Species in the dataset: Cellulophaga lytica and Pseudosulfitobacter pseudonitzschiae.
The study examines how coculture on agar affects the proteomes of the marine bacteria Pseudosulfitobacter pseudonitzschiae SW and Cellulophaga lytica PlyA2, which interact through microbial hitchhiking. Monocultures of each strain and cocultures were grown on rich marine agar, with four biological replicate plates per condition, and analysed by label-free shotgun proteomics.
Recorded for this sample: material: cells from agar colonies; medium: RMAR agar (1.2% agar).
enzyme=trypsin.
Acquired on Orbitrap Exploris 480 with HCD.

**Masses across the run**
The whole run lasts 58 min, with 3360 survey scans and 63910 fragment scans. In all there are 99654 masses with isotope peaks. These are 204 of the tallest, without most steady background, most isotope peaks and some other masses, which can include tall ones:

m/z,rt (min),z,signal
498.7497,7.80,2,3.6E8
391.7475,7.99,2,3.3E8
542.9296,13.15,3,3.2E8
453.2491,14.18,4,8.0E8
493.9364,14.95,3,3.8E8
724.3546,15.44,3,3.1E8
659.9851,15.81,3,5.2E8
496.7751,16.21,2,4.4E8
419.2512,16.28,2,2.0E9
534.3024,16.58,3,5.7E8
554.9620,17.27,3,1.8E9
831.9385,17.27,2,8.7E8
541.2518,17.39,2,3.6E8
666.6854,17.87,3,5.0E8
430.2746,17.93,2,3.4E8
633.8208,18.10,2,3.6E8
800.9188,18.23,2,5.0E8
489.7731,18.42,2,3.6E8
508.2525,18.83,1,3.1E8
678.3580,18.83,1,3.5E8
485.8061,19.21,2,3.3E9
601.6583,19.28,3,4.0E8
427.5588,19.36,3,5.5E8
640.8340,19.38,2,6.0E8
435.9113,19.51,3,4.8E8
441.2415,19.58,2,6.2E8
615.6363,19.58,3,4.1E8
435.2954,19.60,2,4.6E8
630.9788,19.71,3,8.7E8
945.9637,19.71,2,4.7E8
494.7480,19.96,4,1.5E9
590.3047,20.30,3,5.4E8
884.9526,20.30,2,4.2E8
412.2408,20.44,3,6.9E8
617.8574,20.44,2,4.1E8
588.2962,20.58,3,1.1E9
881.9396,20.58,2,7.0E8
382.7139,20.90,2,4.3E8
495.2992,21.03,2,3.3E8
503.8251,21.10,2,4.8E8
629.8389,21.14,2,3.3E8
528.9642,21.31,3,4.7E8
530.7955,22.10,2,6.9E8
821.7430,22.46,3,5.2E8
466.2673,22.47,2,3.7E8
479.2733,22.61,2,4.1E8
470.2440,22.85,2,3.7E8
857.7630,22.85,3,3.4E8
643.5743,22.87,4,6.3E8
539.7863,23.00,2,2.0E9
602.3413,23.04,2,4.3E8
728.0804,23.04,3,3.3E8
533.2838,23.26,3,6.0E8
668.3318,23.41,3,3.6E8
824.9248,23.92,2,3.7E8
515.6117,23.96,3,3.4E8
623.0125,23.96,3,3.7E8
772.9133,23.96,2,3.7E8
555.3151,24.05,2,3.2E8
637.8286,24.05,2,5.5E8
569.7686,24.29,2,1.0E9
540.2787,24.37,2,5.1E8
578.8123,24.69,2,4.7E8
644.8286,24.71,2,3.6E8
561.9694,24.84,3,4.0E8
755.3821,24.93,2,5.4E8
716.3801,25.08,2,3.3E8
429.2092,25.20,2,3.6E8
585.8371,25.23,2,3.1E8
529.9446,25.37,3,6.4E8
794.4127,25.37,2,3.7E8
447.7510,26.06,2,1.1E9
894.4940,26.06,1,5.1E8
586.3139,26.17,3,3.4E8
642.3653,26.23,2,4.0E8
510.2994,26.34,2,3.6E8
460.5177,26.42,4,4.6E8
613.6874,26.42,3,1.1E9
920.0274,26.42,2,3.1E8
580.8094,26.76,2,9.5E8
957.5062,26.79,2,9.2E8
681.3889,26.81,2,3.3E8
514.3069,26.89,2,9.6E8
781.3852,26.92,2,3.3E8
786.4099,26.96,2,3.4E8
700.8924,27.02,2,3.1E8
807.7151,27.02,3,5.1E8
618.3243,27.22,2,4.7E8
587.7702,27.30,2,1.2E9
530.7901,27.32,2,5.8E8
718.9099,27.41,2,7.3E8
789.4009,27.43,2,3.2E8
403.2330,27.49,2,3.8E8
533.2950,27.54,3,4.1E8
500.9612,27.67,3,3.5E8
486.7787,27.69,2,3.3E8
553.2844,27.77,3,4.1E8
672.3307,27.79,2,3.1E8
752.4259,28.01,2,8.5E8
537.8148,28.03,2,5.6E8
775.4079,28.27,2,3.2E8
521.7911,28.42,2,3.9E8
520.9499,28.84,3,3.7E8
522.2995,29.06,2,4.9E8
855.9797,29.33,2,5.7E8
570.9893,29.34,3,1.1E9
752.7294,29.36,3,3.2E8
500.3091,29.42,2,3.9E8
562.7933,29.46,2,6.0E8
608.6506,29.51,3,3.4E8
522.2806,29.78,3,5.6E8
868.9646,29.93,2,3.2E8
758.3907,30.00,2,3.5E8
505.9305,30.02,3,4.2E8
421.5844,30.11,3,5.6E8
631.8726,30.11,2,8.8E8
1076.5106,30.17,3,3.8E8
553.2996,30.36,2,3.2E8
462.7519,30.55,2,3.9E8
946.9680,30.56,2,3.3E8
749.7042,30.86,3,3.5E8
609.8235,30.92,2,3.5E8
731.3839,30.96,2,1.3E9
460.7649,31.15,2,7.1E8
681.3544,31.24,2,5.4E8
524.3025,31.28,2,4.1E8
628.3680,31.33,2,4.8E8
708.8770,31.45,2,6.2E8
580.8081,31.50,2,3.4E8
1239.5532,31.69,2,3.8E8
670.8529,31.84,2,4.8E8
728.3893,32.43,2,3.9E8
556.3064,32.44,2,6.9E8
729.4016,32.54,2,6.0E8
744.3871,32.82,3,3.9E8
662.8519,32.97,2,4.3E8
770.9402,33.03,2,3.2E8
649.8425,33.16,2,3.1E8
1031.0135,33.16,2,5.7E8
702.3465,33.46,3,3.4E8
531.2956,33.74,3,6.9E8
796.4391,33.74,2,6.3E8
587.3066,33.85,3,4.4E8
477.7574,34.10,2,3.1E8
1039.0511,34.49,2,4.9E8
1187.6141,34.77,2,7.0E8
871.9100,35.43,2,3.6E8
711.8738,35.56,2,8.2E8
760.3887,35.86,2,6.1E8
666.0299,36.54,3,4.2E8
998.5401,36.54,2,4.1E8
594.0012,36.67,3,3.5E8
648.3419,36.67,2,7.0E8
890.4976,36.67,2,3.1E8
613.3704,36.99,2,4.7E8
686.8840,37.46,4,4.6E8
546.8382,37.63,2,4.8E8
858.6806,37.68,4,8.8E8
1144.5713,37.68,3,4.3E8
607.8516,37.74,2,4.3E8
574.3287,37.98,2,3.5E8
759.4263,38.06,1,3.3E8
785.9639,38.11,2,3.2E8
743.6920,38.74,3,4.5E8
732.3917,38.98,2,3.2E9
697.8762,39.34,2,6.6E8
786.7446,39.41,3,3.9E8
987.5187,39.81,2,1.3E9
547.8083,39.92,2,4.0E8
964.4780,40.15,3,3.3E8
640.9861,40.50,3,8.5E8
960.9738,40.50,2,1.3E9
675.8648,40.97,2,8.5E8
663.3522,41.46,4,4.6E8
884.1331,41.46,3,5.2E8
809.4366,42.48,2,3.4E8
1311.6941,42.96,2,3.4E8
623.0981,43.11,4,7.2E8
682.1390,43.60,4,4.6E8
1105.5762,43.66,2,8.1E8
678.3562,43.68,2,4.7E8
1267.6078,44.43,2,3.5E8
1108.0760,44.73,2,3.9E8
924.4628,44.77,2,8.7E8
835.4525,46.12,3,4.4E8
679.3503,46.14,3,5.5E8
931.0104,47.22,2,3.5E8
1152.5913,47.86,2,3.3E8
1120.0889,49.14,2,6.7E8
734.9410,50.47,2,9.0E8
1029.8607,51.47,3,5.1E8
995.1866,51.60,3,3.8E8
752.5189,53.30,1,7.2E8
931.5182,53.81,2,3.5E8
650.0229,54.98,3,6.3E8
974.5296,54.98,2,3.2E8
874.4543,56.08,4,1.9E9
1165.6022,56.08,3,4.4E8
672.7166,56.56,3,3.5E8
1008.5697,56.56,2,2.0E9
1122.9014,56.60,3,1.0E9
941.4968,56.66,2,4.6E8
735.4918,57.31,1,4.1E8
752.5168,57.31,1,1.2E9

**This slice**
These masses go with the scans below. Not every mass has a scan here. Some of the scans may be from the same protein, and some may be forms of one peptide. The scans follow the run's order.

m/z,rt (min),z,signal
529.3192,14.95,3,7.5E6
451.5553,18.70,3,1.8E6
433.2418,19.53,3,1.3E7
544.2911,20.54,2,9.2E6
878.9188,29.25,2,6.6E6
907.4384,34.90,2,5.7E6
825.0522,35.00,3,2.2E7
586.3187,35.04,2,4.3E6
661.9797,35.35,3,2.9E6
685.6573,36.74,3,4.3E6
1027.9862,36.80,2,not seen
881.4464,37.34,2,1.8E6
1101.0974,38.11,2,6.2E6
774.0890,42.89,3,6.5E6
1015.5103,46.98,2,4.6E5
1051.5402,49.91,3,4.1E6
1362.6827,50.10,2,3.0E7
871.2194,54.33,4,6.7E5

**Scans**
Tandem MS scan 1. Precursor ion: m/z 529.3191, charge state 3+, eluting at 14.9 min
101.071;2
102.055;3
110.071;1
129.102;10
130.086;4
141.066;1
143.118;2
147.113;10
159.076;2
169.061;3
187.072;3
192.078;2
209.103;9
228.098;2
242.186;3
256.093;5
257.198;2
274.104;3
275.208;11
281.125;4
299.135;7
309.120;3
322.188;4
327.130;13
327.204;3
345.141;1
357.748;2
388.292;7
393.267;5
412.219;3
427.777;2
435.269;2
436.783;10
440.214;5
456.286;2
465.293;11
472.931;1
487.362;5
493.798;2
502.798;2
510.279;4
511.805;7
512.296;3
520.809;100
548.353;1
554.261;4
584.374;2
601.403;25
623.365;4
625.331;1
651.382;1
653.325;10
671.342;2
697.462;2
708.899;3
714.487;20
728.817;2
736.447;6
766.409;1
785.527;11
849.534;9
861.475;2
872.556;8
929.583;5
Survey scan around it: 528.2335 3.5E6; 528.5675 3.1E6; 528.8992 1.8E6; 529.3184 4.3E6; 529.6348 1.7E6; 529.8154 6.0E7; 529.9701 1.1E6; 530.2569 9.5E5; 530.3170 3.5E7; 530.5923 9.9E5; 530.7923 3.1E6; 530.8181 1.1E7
First choice: unknown
Seems to contain ions of: EGSALNVIKK (2+), giving 147.113 y1, 187.072 b2, 274.104 b3, 275.208 y2, 345.141 b4, 388.292 y3, 487.362 y4, 601.403 y5, 714.487 y6, 785.527 y7, 872.556 y8, 929.583 y9

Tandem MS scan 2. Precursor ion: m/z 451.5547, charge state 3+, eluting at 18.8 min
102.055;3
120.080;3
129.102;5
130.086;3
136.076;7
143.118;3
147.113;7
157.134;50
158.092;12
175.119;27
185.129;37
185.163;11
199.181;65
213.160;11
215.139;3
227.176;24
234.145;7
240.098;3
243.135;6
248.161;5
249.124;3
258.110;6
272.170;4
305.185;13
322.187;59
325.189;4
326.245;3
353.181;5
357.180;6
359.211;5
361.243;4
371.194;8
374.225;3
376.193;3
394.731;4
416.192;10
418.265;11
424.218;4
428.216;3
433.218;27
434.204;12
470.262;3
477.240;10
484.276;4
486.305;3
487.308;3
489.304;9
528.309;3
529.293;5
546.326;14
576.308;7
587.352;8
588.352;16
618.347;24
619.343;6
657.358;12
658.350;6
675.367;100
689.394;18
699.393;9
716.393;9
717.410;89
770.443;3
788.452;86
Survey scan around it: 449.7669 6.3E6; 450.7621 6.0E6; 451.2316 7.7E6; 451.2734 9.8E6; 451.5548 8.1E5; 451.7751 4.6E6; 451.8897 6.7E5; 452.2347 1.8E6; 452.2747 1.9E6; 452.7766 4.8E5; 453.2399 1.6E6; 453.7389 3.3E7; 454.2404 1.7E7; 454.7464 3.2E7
First choice: not identified
Seems to contain ions of: LLEQIASK (2+), giving 147.113 y1, 227.176 b2, 234.145 y2, 418.265 y4, 484.276 b4, 546.326 y5, 675.367 y6, 788.452 y7

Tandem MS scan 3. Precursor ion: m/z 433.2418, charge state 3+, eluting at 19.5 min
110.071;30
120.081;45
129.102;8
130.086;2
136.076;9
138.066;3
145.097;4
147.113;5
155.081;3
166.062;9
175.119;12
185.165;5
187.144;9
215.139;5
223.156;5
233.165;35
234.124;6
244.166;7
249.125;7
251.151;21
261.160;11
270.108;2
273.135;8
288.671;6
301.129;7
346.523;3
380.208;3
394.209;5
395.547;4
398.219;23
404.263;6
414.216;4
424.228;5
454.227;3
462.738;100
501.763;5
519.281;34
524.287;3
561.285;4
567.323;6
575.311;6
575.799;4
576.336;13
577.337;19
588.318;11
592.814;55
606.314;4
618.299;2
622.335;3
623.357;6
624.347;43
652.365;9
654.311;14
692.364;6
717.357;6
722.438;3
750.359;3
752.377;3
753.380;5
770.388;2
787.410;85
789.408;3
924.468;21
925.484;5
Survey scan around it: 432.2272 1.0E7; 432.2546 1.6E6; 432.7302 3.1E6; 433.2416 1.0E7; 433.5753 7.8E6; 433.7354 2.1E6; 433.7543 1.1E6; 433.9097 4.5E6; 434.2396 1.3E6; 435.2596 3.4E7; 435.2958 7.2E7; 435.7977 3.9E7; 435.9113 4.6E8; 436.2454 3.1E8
First choice: LFIREGWINK with a sodium ion in place of a proton (+21.982 Da); the site is not settled
Probability: 90%
Peak annotations: 147.113 y1, 346.523 y8+++, 592.814 y9++, 395.547 y9+++, 261.160 b2, 924.468 b7, 462.738 b7++, 519.281 b8++, 129.102 y1-H2O, 130.086 y1-NH3, 750.359 y6-H2O, 454.227 b7-NH3++, 233.165 a2, 414.216 int WIN, 120.081 immonium F

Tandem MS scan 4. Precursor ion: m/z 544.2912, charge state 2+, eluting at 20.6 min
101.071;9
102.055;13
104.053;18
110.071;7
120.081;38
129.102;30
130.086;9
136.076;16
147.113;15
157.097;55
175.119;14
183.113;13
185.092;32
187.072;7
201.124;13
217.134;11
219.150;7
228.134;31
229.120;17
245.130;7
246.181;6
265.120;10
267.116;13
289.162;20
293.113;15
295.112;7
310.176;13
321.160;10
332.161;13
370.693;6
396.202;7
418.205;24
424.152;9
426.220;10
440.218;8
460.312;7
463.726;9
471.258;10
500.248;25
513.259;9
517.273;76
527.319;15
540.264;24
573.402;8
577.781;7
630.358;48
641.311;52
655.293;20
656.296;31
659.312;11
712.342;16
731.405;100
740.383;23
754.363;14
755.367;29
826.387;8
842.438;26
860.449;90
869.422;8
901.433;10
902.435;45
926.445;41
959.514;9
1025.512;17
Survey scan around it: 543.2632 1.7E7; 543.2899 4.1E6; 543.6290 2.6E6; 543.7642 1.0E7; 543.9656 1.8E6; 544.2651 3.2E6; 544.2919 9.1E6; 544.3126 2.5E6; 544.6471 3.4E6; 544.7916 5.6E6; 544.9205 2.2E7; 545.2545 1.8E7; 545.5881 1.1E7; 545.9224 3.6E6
First choice: GAVETIVENR
Probability: 99%
Peak annotations: 175.119 y1, 289.162 y2, 418.205 y3, 517.273 y4, 630.358 y5, 731.405 y6, 860.449 y7, 959.514 y8, 228.134 b3, 500.248 y4-NH3, 842.438 y7-H2O, 471.258 y8-H2O++, 440.218 b5-H2O, 101.071 a2, 102.055 immonium E
Probably mixed in: SPMYEVGEVTNNHR (3+), giving 185.092 b2, 426.220 y3, 540.264 y4, 641.311 y5, 740.383 y6, 869.422 y7, 926.445 y8, 1025.512 y9

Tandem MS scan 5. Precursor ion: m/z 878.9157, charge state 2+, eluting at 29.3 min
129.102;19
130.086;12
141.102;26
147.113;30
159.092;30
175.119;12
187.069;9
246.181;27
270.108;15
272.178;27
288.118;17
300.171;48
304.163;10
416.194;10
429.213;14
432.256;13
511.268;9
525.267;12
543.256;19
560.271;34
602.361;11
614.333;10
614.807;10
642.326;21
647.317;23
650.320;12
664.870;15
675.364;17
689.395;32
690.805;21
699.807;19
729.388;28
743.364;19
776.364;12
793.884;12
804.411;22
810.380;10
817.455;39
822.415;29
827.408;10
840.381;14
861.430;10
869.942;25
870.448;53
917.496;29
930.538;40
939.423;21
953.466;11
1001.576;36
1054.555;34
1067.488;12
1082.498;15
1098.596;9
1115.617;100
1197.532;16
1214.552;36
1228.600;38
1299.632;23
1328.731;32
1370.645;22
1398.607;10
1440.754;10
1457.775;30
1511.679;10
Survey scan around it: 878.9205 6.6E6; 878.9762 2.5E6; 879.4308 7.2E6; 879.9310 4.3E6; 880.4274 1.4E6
First choice: GETVGVFQYESPGMQK
Probability: 99%
Peak annotations: 147.113 y1, 647.317 y6, 776.364 y7, 939.423 y8, 1067.488 y9, 1214.552 y10, 1370.645 y12, 187.069 b2, 288.118 b3, 1197.532 b11, 129.102 y1-H2O, 130.086 y1-NH3, 543.256 y5-NH3, 270.108 b3-H2O, 525.267 b6-H2O
Probably mixed in: LWENVNALQSGLKER (2+), giving 175.119 y1, 300.171 b2, 304.163 y2, 429.213 b3, 432.256 y3, 602.361 y5, 642.326 b5, 689.395 y6, 817.455 y7, 827.408 b7, 930.538 y8, 1001.576 y9, 1115.617 y10, 1328.731 y12, 1457.775 y13

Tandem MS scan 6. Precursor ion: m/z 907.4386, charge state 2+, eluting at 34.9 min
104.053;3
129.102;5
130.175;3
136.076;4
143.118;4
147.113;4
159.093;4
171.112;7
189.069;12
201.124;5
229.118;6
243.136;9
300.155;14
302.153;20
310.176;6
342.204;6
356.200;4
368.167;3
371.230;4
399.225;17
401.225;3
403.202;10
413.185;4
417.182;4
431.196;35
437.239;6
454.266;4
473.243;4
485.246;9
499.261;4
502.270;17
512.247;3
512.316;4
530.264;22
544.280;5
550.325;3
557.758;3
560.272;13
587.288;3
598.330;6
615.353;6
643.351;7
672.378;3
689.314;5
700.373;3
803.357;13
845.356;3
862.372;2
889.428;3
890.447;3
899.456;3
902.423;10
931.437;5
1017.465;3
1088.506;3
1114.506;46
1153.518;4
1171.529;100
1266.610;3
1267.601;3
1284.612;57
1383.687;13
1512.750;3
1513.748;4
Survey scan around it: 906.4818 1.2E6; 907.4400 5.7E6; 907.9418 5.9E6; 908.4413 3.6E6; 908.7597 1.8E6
First choice: MGLEVLGPDVNESYYK
Probability: 99%
Peak annotations: 147.113 y1, 310.176 y2, 473.243 y3, 560.272 y4, 689.314 y5, 803.357 y6, 902.423 y7, 1114.506 y9, 557.758 y9++, 1171.529 y10, 1284.612 y11, 1383.687 y12, 189.069 b2, 302.153 b3, 431.196 b4, 530.264 b5, 643.351 b6, 700.373 b7, 129.102 y1-H2O, 1153.518 y10-H2O, 1266.610 y11-H2O, 413.185 b4-H2O, 403.202 a4, 502.270 a5, 615.353 a6, 672.378 a7, 143.118 int GL-CO, 171.112 int GL, 201.124 int EV-CO, 229.118 int EV, 243.136 int LE, 300.155 int GLE, 342.204 int LEV, 399.225 int GLEV, 104.053 immonium M, 136.076 immonium Y

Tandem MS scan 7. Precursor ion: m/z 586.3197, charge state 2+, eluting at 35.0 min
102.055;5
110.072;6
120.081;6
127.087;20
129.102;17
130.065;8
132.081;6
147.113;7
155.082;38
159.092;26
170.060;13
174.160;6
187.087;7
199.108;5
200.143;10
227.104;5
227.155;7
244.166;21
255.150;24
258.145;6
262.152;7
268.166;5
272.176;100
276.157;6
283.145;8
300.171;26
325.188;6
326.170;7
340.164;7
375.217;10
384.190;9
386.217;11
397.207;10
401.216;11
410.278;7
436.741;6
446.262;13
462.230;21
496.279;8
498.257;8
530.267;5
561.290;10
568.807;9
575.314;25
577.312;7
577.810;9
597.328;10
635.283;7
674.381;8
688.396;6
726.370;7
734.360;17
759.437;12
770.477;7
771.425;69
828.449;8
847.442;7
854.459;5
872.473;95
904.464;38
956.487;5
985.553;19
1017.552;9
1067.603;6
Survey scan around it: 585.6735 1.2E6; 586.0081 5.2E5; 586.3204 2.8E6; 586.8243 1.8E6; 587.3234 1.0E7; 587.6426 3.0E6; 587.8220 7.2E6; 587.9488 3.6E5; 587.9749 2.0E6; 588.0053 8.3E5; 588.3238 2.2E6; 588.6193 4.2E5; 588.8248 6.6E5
First choice: WITPLDAVEK
Probability: 90%
Peak annotations: 147.113 y1, 276.157 y2, 446.262 y4, 561.290 y5, 674.381 y6, 771.425 y7, 386.217 y7++, 872.473 y8, 436.741 y8++, 985.553 y9, 300.171 b2, 401.216 b3, 129.102 y1-H2O, 258.145 y2-H2O, 854.459 y8-H2O, 272.176 a2, 577.312 p-H2O++, 577.810 p-NH3++, 199.108 int TP, 326.170 int PLD, 397.207 int PLDA, 496.279 int PLDAV, 102.055 immonium E, 159.092 immonium W

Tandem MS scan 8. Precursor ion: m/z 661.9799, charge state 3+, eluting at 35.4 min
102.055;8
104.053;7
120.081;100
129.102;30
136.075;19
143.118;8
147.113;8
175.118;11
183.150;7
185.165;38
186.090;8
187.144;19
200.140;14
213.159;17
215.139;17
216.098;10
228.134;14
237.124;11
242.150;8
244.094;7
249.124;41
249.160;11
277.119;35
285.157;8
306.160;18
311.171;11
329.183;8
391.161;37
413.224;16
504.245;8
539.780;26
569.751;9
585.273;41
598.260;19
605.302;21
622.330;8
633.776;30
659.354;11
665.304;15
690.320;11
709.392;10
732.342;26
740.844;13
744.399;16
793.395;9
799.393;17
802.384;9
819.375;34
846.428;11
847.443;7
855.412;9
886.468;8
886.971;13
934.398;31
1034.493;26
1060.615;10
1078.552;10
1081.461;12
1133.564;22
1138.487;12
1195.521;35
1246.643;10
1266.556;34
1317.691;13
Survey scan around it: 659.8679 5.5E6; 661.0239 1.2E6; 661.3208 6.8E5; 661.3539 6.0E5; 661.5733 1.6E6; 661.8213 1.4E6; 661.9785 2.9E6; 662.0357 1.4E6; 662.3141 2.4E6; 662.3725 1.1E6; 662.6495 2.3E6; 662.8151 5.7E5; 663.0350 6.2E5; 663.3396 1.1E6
First choice: FENLTLAGGFDSFGDTHR
Probability: 99%
Peak annotations: 175.118 y1, 413.224 y3, 585.273 y5, 732.342 y6, 819.375 y7, 934.398 y8, 1081.461 y9, 1138.487 y10, 569.751 y10++, 1195.521 y11, 598.260 y11++, 1266.556 y12, 633.776 y12++, 690.320 y13++, 740.844 y14++, 277.119 b2, 391.161 b3, 504.245 b4, 605.302 b5, 846.428 b8, 249.124 a2, 187.144 int LT-CO, 200.140 int NL-CO, 215.139 int LT, 216.098 int EN-CO, 228.134 int NL, 242.150 int LAG, 244.094 int EN, 311.171 int NLT-H2O, 329.183 int NLT, 102.055 immonium E, 120.081 immonium F

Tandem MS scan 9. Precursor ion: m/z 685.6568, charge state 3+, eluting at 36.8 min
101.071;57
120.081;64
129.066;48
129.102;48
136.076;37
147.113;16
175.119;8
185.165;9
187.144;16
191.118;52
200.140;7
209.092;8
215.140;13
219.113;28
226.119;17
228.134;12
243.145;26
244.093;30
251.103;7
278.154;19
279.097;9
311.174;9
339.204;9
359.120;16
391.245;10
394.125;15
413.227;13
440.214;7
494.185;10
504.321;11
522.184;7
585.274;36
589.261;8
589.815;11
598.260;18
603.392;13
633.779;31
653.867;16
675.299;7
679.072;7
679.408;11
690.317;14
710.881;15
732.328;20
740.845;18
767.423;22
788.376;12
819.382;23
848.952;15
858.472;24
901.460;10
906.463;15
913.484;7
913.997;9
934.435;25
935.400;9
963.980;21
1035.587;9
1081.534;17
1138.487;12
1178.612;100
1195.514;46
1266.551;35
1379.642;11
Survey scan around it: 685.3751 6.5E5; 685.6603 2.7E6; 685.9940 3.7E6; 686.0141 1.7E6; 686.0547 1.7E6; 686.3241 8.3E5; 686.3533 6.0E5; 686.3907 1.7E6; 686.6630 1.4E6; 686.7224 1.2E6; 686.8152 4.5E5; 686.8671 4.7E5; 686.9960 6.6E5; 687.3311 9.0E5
Relative to scan 8, the neutral mass is about 71.03 Da heavier. The peaks in common include that scan's y7, y10, y11, y11++, y12, y12++, y13++ and y14++.
First choice: AFENLTLAGGFDSFGDTHR
Probability: 99%
Peak annotations: 175.119 y1, 413.227 y3, 585.274 y5, 819.382 y7, 1138.487 y10, 1195.514 y11, 598.260 y11++, 1266.551 y12, 633.779 y12++, 1379.642 y13, 690.317 y13++, 740.845 y14++, 219.113 b2, 589.261 y11-H2O++, 788.376 y15-H2O++, 191.118 a2, 120.081 immonium F

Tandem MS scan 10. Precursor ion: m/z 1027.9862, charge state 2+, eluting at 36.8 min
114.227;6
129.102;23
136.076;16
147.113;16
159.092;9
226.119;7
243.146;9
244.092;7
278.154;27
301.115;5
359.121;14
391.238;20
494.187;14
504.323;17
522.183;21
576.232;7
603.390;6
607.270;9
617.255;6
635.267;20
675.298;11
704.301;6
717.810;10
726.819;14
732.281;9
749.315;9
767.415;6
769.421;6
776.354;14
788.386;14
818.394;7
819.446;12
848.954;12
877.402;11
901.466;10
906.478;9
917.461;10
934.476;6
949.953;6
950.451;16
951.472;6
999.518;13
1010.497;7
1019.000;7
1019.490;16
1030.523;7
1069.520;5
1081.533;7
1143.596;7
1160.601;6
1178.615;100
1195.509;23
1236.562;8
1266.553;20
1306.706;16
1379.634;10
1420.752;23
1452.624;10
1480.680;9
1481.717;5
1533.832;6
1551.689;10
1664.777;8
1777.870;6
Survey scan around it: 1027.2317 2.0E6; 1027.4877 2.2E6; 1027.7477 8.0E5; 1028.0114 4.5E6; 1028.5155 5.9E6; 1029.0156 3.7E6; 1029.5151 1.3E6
The same neutral mass as scan 9, at another charge and at about the same time. Recurring here: scan 9's y11, y12 and y13.
First choice: AFENLTLAGGFDSFGDTHR
Probability: 90%
Peak annotations: 1195.509 y11, 1266.553 y12, 1379.634 y13, 1480.680 y14, 788.386 y15-H2O++

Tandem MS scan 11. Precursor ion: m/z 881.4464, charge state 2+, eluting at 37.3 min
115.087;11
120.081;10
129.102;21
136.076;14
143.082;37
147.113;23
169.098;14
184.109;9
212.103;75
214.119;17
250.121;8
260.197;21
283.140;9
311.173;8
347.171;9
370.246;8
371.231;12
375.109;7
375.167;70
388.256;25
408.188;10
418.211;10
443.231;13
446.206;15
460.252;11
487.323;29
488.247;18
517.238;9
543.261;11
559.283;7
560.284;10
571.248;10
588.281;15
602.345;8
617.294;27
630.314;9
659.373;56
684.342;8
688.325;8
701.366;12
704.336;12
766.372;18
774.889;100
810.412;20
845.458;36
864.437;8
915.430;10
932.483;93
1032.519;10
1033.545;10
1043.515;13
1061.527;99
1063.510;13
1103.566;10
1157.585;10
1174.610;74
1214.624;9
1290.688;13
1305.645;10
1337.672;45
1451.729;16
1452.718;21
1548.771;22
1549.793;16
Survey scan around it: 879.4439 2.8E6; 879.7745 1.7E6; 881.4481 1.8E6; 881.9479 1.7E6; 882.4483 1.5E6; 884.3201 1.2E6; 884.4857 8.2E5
First choice: unassigned

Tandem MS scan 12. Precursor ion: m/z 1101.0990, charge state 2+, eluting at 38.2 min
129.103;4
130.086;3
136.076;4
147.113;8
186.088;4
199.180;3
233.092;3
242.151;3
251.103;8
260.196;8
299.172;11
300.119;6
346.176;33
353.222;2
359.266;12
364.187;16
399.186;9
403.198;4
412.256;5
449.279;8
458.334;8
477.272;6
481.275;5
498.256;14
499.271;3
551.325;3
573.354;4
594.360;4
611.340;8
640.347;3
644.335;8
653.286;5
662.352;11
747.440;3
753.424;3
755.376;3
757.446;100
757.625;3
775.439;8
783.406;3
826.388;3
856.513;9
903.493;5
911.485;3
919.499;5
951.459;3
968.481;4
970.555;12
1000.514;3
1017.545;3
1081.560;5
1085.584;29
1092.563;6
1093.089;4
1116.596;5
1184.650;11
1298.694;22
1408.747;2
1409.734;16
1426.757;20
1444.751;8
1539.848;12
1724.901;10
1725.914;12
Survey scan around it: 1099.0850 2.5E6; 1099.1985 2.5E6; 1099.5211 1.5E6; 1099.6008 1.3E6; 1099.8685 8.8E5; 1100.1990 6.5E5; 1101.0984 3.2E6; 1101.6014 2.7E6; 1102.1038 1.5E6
First choice: YSIIGQIQNVDNVPSDVVIK
Probability: 99%
Peak annotations: 147.113 y1, 260.196 y2, 359.266 y3, 458.334 y4, 573.354 y5, 757.446 y7, 856.513 y8, 970.555 y9, 1085.584 y10, 1184.650 y11, 1298.694 y12, 1426.757 y13, 1539.848 y14, 1724.901 y16, 919.499 y17++, 251.103 b2, 364.187 b3, 477.272 b4, 662.352 b6, 775.439 b7, 903.493 b8, 1017.545 b9, 1116.596 b10, 1444.751 b13, 129.103 y1-H2O, 130.086 y1-NH3, 1408.747 y13-H2O, 1409.734 y13-NH3, 233.092 b2-H2O, 346.176 b3-H2O, 644.335 b6-H2O, 1000.514 b9-NH3, 449.279 a4, 747.440 a7, 186.088 int GQ, 242.151 int QI, 299.172 int IGQ, 300.119 int PSD, 399.186 int VPSD, 412.256 int IIGQ, 498.256 int PSDVV, 611.340 int PSDVVI, 136.076 immonium Y, 1725.914 y16 isotope

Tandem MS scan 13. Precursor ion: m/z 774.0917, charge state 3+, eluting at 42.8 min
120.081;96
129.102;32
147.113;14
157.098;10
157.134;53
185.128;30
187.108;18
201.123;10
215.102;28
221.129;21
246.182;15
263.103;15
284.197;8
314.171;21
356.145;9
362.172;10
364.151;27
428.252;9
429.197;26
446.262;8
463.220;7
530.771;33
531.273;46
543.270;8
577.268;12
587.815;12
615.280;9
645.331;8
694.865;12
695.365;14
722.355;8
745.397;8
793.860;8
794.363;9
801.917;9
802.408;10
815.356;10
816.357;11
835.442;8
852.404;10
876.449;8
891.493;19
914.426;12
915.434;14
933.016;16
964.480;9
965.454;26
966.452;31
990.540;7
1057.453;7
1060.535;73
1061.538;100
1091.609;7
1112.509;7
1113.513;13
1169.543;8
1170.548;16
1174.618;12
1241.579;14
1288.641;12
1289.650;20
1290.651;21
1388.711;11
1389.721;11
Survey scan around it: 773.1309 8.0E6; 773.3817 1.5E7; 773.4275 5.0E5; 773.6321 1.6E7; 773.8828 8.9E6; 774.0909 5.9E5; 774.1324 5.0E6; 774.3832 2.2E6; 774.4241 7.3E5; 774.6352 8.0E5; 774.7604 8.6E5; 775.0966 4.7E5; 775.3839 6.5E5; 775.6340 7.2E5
First choice: GVEGIGSLQQFLTVPEKYNLK
Probability: 75%
Peak annotations: 147.113 y1, 891.493 y7, 1091.609 y9, 933.016 y16++, 157.098 b2, 695.365 b8-H2O, 129.102 a2, 120.081 immonium F
Probably mixed in: AIVWHDENFGATFDVVDIPEEMKAEVK (4+), giving 185.128 b2, 246.182 y2, 284.197 b3, 446.262 y4, 965.454 b8, 1060.535 y9, 1169.543 b10, 1288.641 y11

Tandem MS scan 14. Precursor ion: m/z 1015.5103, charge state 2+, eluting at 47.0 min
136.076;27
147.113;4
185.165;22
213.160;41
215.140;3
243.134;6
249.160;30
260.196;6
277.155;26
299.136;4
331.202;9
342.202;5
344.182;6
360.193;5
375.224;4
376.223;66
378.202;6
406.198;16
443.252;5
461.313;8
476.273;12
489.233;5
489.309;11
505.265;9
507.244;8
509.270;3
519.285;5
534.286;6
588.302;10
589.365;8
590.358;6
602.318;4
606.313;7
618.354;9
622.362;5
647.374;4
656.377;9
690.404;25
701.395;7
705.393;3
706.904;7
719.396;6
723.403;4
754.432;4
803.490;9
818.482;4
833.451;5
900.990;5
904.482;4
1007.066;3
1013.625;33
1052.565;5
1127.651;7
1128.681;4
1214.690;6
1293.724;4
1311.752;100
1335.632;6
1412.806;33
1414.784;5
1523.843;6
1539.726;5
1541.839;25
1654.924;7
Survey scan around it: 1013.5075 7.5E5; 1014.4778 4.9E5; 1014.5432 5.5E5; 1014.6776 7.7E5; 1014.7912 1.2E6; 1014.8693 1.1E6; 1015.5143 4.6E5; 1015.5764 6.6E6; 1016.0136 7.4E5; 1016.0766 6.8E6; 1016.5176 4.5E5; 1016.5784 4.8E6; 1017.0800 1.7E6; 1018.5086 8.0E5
First choice: YLTLGFGDQMAWLSAQTK
Probability: 99%
Peak annotations: 147.113 y1, 376.223 y3, 534.286 y5, 647.374 y6, 833.451 y7, 904.482 y8, 1335.632 y12, 1539.726 y14, 277.155 b2, 378.202 b3, 509.270 y9-H2O++, 360.193 b3-H2O, 249.160 a2, 136.076 immonium Y
Probably mixed in: VIYIETPSNPLLTITDLK (2+), giving 213.160 b2, 260.196 y2, 375.224 y3, 476.273 y4, 489.309 b4, 690.404 y6, 719.396 b6, 803.490 y7, 1013.625 y9, 1311.752 y12, 1412.806 y13, 1541.839 y14, 1654.924 y15

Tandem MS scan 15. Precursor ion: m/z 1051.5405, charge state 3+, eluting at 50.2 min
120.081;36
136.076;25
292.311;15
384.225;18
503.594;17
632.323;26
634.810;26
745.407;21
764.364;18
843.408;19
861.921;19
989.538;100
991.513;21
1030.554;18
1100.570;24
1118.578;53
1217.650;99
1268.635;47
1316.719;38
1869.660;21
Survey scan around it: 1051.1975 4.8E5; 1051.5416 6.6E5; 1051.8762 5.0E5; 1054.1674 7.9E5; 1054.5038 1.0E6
First choice: no confident match
Seems to contain ions of: GINVTEQGQGANVFYSGLVVEPFIDLQEK (3+), giving 384.225 b4, 632.323 y5, 745.407 y6, 1118.578 y9, 1316.719 y11

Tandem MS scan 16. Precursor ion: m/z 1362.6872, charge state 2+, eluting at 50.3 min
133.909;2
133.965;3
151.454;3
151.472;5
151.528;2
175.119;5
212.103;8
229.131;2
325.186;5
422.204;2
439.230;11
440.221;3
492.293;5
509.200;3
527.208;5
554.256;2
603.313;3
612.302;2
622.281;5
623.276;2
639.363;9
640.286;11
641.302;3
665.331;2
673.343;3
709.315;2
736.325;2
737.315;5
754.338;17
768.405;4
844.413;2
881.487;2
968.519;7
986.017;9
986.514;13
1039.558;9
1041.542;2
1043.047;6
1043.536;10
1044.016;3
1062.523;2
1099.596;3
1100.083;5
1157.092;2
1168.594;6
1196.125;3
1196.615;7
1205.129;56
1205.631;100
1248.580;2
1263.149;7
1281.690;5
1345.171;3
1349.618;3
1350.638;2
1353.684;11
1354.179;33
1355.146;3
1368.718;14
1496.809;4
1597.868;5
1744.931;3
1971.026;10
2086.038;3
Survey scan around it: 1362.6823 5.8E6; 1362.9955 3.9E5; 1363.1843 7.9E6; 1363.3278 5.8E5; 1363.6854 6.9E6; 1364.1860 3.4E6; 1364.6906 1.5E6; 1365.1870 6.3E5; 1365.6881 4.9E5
First choice: unidentified

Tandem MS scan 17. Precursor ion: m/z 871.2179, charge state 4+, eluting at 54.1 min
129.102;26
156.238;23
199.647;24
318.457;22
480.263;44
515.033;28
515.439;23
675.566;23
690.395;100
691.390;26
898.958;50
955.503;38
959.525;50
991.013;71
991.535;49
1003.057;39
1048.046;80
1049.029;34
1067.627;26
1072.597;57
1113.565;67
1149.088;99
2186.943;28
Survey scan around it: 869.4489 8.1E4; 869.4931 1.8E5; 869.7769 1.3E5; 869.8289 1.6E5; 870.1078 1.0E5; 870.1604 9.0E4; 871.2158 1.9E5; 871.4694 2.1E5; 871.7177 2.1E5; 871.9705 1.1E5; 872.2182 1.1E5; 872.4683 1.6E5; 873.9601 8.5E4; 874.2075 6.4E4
First choice: SLKPTVFADLIAMNALYRPGPMEYIPSFIAR
Probability: 90%
Peak annotations: 690.395 y6, 898.958 y15++, 955.503 y16++, 991.013 y17++, 1048.046 y18++, 1113.565 y19++, 1149.088 y20++, 959.525 b9, 480.263 b9++, 1072.597 b10, 1003.057 b18++

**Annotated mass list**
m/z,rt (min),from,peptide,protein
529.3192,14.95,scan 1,no label,-
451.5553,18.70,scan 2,no label,-
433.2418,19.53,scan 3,"LFIREGWINK, carrying a sodium ion in place of a proton (+21.982 Da) at an undetermined site",DNA polymerase III subunit alpha (F0RAX0)
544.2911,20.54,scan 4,GAVETIVENR,DNA polymerase III subunit alpha (F0RAX0)
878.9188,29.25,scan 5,GETVGVFQYESPGMQK,DNA polymerase III subunit alpha (F0RAX0)
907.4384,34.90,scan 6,MGLEVLGPDVNESYYK,DNA polymerase III subunit alpha (F0RAX0)
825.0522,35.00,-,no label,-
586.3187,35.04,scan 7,WITPLDAVEK,Integral membrane protein (F0RG90)
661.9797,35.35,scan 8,FENLTLAGGFDSFGDTHR,DNA polymerase III subunit alpha (F0RAX0)
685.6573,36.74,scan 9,AFENLTLAGGFDSFGDTHR,DNA polymerase III subunit alpha (F0RAX0)
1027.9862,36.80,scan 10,AFENLTLAGGFDSFGDTHR,DNA polymerase III subunit alpha (F0RAX0)
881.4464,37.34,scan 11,no label,-
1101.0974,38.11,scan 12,YSIIGQIQNVDNVPSDVVIK,Integral membrane protein (F0RG90)
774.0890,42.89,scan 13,GVEGIGSLQQFLTVPEKYNLK (uncertain),"Integral membrane protein (F0RG90), if the peptide is right"
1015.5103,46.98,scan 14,YLTLGFGDQMAWLSAQTK,Integral membrane protein (F0RG90)
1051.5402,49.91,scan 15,no label,-
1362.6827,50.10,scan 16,no label,-
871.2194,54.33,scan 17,SLKPTVFADLIAMNALYRPGPMEYIPSFIAR,DNA polymerase III subunit alpha (F0RAX0)

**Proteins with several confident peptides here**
- Scans 3, 4, 5, 6, 8, 9, 10 and 17: 7 peptides of DNA polymerase III subunit alpha (Celly_1702, F0RAX0). These scans cover residues 917-932, 936-966, 1114-1129, 1151-1160, 1185-1203 and 1367-1376 of its 1479 residues.
- Scans 7, 12 and 14: 3 peptides of Integral membrane protein (Celly_1228, F0RG90). These scans cover residues 430-447, 709-718 and 793-812 of its 1028 residues. Scan 13 may belong here too.